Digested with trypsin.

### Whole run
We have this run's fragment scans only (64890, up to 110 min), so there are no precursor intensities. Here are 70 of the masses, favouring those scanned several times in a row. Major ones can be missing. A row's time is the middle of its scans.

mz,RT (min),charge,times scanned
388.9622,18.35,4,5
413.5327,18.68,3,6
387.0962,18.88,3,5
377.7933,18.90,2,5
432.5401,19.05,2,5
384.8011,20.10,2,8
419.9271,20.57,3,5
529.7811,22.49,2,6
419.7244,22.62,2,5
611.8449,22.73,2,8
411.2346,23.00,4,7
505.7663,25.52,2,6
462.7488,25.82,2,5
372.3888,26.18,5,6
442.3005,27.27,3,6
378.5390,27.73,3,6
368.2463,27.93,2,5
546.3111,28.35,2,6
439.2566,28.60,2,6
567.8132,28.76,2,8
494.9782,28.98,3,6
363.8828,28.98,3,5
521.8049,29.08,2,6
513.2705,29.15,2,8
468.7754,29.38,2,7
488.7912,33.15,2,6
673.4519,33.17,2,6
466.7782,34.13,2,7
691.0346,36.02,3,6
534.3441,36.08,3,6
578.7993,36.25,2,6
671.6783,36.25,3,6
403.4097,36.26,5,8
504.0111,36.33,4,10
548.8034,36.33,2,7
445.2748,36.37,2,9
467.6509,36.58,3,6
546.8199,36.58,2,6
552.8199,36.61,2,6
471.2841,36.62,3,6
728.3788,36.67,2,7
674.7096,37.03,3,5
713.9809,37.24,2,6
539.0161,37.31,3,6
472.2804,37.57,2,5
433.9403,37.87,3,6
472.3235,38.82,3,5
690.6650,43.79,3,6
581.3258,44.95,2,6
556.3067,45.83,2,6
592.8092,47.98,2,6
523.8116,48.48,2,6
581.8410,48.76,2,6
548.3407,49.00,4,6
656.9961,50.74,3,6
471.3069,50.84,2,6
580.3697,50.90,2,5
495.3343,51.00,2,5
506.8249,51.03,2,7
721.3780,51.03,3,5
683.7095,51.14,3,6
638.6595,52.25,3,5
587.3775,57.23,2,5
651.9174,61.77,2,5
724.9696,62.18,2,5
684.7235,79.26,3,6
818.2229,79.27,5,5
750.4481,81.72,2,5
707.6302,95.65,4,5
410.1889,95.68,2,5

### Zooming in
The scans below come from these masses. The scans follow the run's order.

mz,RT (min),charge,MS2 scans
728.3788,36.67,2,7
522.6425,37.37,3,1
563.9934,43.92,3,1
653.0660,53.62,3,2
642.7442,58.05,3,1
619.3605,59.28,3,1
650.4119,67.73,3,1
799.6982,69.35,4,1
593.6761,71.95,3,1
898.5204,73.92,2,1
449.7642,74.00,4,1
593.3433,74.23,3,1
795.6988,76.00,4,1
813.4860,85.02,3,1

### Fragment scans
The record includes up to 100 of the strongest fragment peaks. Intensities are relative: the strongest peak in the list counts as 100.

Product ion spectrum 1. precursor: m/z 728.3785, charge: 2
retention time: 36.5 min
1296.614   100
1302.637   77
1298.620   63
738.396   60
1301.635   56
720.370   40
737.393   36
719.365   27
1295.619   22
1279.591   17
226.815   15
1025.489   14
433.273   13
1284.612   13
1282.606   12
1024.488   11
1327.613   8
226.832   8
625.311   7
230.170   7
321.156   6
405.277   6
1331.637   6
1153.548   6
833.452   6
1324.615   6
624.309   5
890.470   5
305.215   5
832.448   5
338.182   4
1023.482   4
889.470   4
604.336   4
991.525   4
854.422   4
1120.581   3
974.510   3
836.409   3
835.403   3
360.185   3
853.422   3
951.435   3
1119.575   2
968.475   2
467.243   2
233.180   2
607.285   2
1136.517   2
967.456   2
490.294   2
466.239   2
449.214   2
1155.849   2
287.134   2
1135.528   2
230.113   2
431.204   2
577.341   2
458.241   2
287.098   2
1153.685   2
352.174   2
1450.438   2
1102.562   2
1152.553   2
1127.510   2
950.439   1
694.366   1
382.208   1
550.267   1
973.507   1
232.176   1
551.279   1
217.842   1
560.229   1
Fragment matches: 338.182 -> y2, 466.239 -> y3, 624.309 -> y5, 737.393 -> y6, 1023.482 -> y9, 433.273 -> b1, 490.294 -> b2, 604.336 -> b3, 719.365 -> b4, 832.448 -> b5, 889.470 -> b6, 321.156 -> y2-NH3, 449.214 -> y3-NH3, 550.267 -> y4-NH3, 607.285 -> y5-NH3, 720.370 -> y6-NH3, 405.277 -> a1, 287.098 -> int. GND, 287.134 -> int. GTQ, 305.215 -> cleaved tag
Best match: [TMTpro]-QGNDIGTQYR
Estimated confidence: 99%

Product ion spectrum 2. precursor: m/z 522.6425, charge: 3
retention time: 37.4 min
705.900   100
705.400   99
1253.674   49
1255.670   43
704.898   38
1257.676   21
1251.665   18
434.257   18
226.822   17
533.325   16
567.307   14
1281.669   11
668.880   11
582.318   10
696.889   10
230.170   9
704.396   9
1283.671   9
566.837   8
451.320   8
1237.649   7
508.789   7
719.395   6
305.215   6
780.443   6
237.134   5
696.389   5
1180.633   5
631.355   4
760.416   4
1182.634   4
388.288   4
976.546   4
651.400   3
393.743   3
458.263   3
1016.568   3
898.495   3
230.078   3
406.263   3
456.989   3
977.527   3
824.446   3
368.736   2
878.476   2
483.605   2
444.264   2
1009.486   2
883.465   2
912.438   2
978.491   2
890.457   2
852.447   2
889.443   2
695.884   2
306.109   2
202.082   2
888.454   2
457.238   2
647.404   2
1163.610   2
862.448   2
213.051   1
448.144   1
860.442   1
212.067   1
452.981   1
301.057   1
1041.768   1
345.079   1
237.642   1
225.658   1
Fragment matches: 451.320 -> y1, 651.400 -> y3, 780.443 -> y4, 566.837 -> y7(2+), 434.257 -> b1, 533.325 -> b2, 393.743 -> b4(2+), 458.263 -> b5(2+), 1016.568 -> y6-NH3, 508.789 -> y6-NH3(2+), 898.495 -> b5-NH3, 406.263 -> a1, 305.215 -> cleaved tag
Best match: [TMTpro]-EVPREEAK[TMTpro]
Estimated confidence: 90%

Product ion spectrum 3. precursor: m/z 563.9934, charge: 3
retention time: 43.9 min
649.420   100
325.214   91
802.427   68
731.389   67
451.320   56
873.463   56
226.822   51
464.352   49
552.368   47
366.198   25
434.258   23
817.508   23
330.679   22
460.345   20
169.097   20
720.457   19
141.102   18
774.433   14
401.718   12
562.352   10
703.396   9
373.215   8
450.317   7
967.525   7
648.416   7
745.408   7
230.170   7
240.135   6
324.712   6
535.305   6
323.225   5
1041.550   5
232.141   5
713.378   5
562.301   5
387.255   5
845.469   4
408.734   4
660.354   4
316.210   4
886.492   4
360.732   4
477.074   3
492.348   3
Fragment matches: 451.320 -> y1, 552.368 -> y2, 649.420 -> y3, 325.214 -> y3(2+), 720.457 -> y4, 360.732 -> y4(2+), 817.508 -> y5, 434.258 -> b1, 660.354 -> b3, 731.389 -> b4, 802.427 -> b5, 873.463 -> b6, 1041.550 -> b8, 316.210 -> y3-H2O(2+), 713.378 -> b4-H2O, 535.305 -> a2, 703.396 -> a4, 774.433 -> a5, 845.469 -> a6, 141.102 -> int. PA-CO, 169.097 -> int. PA, 240.135 -> int. PAA
Best match: [TMTpro]-EEPAAAPAPTK[TMTpro]
Estimated confidence: 99%

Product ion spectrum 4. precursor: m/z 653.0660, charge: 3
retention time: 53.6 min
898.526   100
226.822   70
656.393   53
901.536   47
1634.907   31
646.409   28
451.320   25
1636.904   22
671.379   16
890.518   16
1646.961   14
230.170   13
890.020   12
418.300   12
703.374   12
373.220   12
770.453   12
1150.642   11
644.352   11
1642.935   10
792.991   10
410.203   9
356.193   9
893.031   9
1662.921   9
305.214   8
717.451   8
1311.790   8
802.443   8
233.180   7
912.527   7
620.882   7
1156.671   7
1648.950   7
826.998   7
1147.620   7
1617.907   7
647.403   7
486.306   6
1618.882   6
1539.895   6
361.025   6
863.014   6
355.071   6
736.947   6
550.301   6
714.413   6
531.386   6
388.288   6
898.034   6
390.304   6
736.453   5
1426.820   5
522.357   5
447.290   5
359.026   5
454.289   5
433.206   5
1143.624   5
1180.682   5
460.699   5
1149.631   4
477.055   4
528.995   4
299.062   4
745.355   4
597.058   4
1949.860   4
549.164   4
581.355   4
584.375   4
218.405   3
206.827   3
Fragment matches: 373.220 -> y3, 486.306 -> y4, 671.379 -> y6, 620.882 -> y8(2+), 1311.790 -> y9, 656.393 -> y9(2+), 1426.820 -> y10, 1539.895 -> y11, 770.453 -> y11(2+), 418.300 -> b1, 531.386 -> b2, 646.409 -> b3, 717.451 -> b4, 736.453 -> b8(2+), 792.991 -> b9(2+), 356.193 -> y3-NH3, 390.304 -> a1, 647.403 -> precursor-NH3(3+), 305.214 -> cleaved tag
Best match: [TMTpro]-LLDAHK[TMTpro]GQLPTR
Estimated confidence: 99%

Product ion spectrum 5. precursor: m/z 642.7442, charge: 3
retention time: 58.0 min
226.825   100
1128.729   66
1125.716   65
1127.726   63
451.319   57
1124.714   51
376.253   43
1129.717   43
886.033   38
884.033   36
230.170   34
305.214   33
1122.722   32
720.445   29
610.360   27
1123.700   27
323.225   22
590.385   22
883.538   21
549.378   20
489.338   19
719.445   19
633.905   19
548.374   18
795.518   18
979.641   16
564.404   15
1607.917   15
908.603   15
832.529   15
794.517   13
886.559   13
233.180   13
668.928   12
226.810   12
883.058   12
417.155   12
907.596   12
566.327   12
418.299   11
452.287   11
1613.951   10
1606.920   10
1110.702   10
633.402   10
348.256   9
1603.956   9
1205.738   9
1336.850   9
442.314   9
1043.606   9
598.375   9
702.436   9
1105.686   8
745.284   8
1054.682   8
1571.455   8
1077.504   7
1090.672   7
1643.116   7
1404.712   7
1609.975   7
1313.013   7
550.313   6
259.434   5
Fragment matches: 451.319 -> y1, 442.314 -> y2(2+), 1336.850 -> y6, 668.928 -> y6(2+), 418.299 -> b1, 590.385 -> b3, 1043.606 -> b7, 305.214 -> cleaved tag
Best match: [TMTpro]-LTAPIQDK[TMTpro]K[TMTpro]
Estimated confidence: 85%
Alternative assignments: [TMTpro]-LATPIQDK[TMTpro]K[TMTpro] [5%]

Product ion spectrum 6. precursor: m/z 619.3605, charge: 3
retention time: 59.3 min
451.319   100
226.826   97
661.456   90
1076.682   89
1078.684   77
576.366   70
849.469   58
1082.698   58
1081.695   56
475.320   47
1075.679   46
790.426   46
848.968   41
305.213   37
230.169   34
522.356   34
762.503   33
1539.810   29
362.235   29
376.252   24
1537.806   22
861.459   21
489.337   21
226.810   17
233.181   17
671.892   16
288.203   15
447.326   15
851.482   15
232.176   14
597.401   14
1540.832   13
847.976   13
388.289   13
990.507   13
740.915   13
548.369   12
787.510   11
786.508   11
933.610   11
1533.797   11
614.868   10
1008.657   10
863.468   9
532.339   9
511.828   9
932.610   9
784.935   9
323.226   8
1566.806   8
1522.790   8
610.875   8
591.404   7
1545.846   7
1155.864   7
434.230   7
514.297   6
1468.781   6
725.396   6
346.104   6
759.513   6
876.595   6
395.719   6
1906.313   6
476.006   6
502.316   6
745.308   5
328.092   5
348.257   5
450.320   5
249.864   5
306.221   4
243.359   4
Fragment matches: 288.203 -> y2, 514.297 -> y4, 740.915 -> y9(2+), 376.252 -> b1, 725.396 -> b3, 614.868 -> b5(2+), 671.892 -> b6(2+), 784.935 -> b8(2+), 348.257 -> a1, 305.213 -> cleaved tag
Best match: [TMTpro]-AWYAK[TMTpro]NPELR
Estimated confidence: 55%

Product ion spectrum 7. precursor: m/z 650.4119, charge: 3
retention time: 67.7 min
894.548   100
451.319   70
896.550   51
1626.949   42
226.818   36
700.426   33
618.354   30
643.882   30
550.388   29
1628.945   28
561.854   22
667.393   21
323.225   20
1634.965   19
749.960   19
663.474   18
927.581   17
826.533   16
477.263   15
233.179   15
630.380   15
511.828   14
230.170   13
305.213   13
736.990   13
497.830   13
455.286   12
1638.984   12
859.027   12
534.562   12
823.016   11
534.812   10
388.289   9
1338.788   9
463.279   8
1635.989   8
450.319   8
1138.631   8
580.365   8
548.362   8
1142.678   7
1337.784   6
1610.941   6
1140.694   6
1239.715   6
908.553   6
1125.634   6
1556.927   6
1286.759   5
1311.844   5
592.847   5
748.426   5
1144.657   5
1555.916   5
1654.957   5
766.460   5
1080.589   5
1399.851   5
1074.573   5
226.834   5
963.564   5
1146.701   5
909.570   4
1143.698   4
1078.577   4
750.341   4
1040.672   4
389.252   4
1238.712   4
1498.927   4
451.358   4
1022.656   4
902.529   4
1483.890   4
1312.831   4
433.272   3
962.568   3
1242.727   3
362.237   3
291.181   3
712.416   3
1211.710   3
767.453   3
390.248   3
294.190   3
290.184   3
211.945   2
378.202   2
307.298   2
Fragment matches: 451.319 -> y1, 550.388 -> y2, 663.474 -> y3, 826.533 -> y4, 927.581 -> y5, 1040.672 -> y6, 736.990 -> y7(2+), 362.237 -> b1, 477.263 -> b2, 909.570 -> b3, 455.286 -> b3(2+), 1022.656 -> b4, 511.828 -> b4(2+), 1286.759 -> b6, 643.882 -> b6(2+), 1399.851 -> b7, 700.426 -> b7(2+), 1498.927 -> b8, 749.960 -> b8(2+), 378.202 -> int. ITY, 305.213 -> cleaved tag
Best match: [TMTpro]-GDK[TMTpro]ITYLVK[TMTpro]
Estimated confidence: 99%

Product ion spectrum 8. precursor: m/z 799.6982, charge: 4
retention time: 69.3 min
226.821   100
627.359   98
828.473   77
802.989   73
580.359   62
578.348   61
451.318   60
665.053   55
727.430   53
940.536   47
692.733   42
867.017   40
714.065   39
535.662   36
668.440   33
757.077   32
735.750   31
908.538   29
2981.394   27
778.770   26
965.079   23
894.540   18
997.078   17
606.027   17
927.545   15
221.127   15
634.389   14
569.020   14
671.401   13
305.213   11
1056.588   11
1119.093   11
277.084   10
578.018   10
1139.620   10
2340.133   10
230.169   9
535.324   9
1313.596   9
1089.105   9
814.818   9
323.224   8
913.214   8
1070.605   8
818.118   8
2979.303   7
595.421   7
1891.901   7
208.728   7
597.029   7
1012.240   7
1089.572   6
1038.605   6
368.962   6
Fragment matches: 451.318 -> y1, 580.359 -> y2, 727.430 -> y3, 828.473 -> y4, 927.545 -> y5, 1056.588 -> y6, 668.440 -> b6(2+), 802.989 -> b9(2+), 535.662 -> b9(3+), 867.017 -> b10(2+), 578.348 -> b10(3+), 940.536 -> b11(2+), 627.359 -> b11(3+), 997.078 -> b12(2+), 665.053 -> b12(3+), 1070.605 -> b13(2+), 714.065 -> b13(3+), 757.077 -> b14(3+), 1139.620 -> y7-CH4SO, 277.084 -> int. M[Oxidation]E, 305.213 -> cleaved tag
Best match: [TMTpro]-FK[TMTpro]RPVVPGDQM[Oxidation]IM[Oxidation]EVTFEK[TMTpro]
Estimated confidence: 99%

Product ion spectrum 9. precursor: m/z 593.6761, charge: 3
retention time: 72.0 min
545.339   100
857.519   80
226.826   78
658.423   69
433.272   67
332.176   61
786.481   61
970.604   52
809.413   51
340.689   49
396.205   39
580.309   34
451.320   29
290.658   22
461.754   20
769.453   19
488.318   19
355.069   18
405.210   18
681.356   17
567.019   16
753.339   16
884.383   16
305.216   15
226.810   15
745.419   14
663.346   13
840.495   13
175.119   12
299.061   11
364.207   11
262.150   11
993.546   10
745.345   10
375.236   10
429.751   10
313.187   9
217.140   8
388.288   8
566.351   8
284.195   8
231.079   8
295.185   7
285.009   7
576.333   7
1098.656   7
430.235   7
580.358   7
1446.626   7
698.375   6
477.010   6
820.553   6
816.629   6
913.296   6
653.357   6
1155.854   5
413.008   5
Fragment matches: 175.119 -> y1, 262.150 -> y2, 375.236 -> y3, 488.318 -> y4, 545.339 -> y5, 658.423 -> y6, 786.481 -> y7, 857.519 -> y8, 970.604 -> y9, 1098.656 -> y10, 433.272 -> b1, 580.309 -> b2, 681.356 -> b3, 809.413 -> b4, 769.453 -> y7-NH3, 840.495 -> y8-NH3, 663.346 -> b3-H2O, 745.419 -> b4-CH4SO, 653.357 -> a3, 284.195 -> int. LGL, 313.187 -> int. QLA, 305.216 -> cleaved tag
Best match: [TMTpro]-QM[Oxidation]TQLAQLGLLSR
Estimated confidence: 99%

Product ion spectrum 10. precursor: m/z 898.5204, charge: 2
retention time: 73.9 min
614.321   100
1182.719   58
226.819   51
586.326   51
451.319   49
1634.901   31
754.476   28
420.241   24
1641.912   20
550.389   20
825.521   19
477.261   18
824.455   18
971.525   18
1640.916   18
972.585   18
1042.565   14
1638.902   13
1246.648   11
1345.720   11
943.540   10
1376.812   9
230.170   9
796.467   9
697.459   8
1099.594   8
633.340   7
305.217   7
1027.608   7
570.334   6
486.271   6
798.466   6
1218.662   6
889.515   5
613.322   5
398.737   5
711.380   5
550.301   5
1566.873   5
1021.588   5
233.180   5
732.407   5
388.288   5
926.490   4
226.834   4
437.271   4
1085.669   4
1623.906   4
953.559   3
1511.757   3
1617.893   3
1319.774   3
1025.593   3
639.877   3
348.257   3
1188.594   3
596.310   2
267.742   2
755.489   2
Fragment matches: 451.319 -> y1, 550.389 -> y2, 697.459 -> y3, 754.476 -> y4, 825.521 -> y5, 972.585 -> y6, 1085.669 -> y7, 1182.719 -> y8, 1319.774 -> y9, 1376.812 -> y10, 420.241 -> b1, 477.261 -> b2, 614.321 -> b3, 711.380 -> b4, 824.455 -> b5, 971.525 -> b6, 486.271 -> b6(2+), 1042.565 -> b7, 1099.594 -> b8, 550.301 -> b8(2+), 1246.648 -> b9, 1345.720 -> b10, 596.310 -> b3-H2O, 586.326 -> a3, 796.467 -> a5, 1218.662 -> a9, 889.515 -> precursor-H2O(2+), 633.340 -> int. PLFAGF, 305.217 -> cleaved tag
Best match: [TMTpro]-DGHPLFAGFVK[TMTpro]
Estimated confidence: 99%

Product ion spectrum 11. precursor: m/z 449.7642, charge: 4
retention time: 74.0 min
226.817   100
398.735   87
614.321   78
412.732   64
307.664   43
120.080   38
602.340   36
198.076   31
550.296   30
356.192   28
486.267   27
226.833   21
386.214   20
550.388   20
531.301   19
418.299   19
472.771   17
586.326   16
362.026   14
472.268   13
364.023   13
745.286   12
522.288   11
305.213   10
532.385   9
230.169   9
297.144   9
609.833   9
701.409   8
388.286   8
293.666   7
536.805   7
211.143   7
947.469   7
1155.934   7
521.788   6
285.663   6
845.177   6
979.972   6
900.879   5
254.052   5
The same neutral mass as scan 10, in a different charge state and at about the same time. Recurring here: scan 10's b3, b6(2+), b8(2+) and y2.
Fragment matches: 550.388 -> y2, 614.321 -> b3, 307.664 -> b3(2+), 356.192 -> b4(2+), 412.732 -> b5(2+), 486.267 -> b6(2+), 521.788 -> b7(2+), 550.296 -> b8(2+), 586.326 -> a3, 120.080 -> F immonium, 305.213 -> cleaved tag
Best match: [TMTpro]-DGHPLFAGFVK[TMTpro]
Estimated confidence: 99%

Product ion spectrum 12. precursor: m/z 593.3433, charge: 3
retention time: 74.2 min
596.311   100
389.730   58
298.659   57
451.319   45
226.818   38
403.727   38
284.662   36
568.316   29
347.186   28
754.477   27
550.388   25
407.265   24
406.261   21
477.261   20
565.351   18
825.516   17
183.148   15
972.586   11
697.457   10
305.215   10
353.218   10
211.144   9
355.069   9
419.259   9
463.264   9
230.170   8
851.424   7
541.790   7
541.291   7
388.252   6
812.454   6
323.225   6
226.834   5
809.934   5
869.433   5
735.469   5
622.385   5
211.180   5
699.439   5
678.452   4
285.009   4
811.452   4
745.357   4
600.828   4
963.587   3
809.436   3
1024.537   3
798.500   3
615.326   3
Against scan 10, this peptide measures about 18.02 Da lighter. The peaks in common include that scan's y1, y2, y3, y4, y5 and y6. Moved by the same mass, divided by the ion's charge: scan 10's b3 to 596.311, b6(2+) to 477.261, b8(2+) to 541.291.
Fragment matches: 451.319 -> y1, 550.388 -> y2, 697.457 -> y3, 754.477 -> y4, 825.516 -> y5, 972.586 -> y6, 596.311 -> b3, 298.659 -> b3(2+), 347.186 -> b4(2+), 403.727 -> b5(2+), 477.261 -> b6(2+), 541.291 -> b8(2+), 568.316 -> a3, 183.148 -> int. PL-CO, 211.144 -> int. PL, 305.215 -> cleaved tag, 541.790 -> b8(2+) isotope
Best match: [TMTpro]-D[Dehydrated]GHPLFAGFVK[TMTpro]
Estimated confidence: 85%

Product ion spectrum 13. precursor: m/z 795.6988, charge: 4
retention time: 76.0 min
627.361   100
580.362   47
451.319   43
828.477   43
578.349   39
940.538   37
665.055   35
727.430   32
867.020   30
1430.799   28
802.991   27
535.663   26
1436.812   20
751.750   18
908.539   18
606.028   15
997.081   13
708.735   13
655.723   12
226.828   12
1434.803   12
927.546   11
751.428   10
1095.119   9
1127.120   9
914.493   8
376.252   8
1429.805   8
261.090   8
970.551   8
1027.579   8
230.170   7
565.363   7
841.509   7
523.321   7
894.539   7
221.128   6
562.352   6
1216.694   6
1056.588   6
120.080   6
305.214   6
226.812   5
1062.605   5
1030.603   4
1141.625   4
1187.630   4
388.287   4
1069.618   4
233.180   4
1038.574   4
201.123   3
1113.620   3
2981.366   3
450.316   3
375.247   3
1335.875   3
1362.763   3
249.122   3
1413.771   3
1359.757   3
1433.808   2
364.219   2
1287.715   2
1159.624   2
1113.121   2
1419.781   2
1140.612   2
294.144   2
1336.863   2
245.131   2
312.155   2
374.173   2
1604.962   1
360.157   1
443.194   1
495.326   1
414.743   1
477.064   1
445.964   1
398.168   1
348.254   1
Against scan 8, the neutral mass is about 16.00 Da lighter. Shared peaks include that scan's b12(2+), b12(3+), y1, y2, y3, y4, y5 and y6. Shifted by that mass, divided by the ion's charge: scan 8's b13(2+) to 1062.605, b13(3+) to 708.735, b14(3+) to 751.750.
Fragment matches: 451.319 -> y1, 580.362 -> y2, 727.430 -> y3, 364.219 -> y3(2+), 828.477 -> y4, 414.743 -> y4(2+), 927.546 -> y5, 1056.588 -> y6, 1187.630 -> y7, 1335.875 -> b6, 445.964 -> b6(3+), 1604.962 -> b9, 802.991 -> b9(2+), 535.663 -> b9(3+), 867.020 -> b10(2+), 578.349 -> b10(3+), 940.538 -> b11(2+), 627.361 -> b11(3+), 997.081 -> b12(2+), 665.055 -> b12(3+), 1062.605 -> b13(2+), 708.735 -> b13(3+), 1127.120 -> b14(2+), 751.750 -> b14(3+), 562.352 -> y2-H2O, 1038.574 -> y6-H2O, 201.123 -> int. VT, 221.128 -> int. TF-CO, 245.131 -> int. IM, 249.122 -> int. TF, 261.090 -> int. ME, 360.157 -> int. MEV, 374.173 -> int. IME, 398.168 -> int. PGDQ, 120.080 -> F immonium, 305.214 -> cleaved tag
Best match: [TMTpro]-FK[TMTpro]RPVVPGDQM[Oxidation]IMEVTFEK[TMTpro]
Estimated confidence: 99%
Likely also present: [TMTpro]-AFVEYLNK[TMTpro] (2+, m/z 796.47): 523.321 -> b2, 565.363 -> y2, 751.428 -> b4, 841.509 -> y4, 914.493 -> b5, 970.551 -> y5, 1027.579 -> b6, 1069.618 -> y6, 1141.625 -> b7, 1216.694 -> y7

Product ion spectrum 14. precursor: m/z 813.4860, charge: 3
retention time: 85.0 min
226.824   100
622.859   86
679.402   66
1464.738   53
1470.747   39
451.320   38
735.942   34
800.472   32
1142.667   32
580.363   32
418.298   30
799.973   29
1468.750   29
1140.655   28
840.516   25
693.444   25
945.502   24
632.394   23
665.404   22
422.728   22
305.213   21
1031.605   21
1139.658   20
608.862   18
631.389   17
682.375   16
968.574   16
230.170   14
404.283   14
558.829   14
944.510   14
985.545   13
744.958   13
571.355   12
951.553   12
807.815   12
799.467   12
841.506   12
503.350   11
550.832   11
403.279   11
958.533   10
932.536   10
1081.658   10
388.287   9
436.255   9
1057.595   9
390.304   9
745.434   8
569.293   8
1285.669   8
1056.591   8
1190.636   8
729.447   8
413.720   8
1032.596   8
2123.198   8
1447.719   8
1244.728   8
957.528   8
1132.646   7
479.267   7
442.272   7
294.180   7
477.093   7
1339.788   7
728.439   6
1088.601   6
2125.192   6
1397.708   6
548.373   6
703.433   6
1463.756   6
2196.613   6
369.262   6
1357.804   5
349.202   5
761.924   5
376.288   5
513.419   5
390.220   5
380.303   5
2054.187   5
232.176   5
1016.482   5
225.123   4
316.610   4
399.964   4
Fragment matches: 451.320 -> y1, 580.363 -> y2, 693.444 -> y3, 840.516 -> y4, 968.574 -> y5, 1081.658 -> y6, 369.262 -> b1(2+), 558.829 -> b4(2+), 622.859 -> b5(2+), 1357.804 -> b6, 679.402 -> b6(2+), 735.942 -> b7(2+), 799.973 -> b8(2+), 951.553 -> y5-NH3, 1339.788 -> b6-H2O, 807.815 -> precursor-NH3(3+), 305.213 -> cleaved tag, 800.472 -> b8(2+) isotope
Best match: [TMTpro]-K[TMTpro]YSEQIIQFLEK[TMTpro]
Estimated confidence: 99%

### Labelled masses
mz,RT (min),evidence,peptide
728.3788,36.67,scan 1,[TMTpro]-QGNDIGTQYR
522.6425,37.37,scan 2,[TMTpro]-EVPREEAK[TMTpro]
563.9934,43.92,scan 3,[TMTpro]-EEPAAAPAPTK[TMTpro]
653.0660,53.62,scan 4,[TMTpro]-LLDAHK[TMTpro]GQLPTR
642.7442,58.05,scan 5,[TMTpro]-LTAPIQDK[TMTpro]K[TMTpro]
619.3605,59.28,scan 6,[TMTpro]-AWYAK[TMTpro]NPELR (uncertain)
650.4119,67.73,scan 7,[TMTpro]-GDK[TMTpro]ITYLVK[TMTpro]
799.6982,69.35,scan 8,[TMTpro]-FK[TMTpro]RPVVPGDQM[Oxidation]IM[Oxidation]EVTFEK[TMTpro]
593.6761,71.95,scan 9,[TMTpro]-QM[Oxidation]TQLAQLGLLSR
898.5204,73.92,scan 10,[TMTpro]-DGHPLFAGFVK[TMTpro]
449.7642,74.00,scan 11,[TMTpro]-DGHPLFAGFVK[TMTpro]
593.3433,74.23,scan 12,[TMTpro]-D[Dehydrated]GHPLFAGFVK[TMTpro]
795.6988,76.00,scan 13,[TMTpro]-FK[TMTpro]RPVVPGDQM[Oxidation]IMEVTFEK[TMTpro]
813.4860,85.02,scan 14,[TMTpro]-K[TMTpro]YSEQIIQFLEK[TMTpro]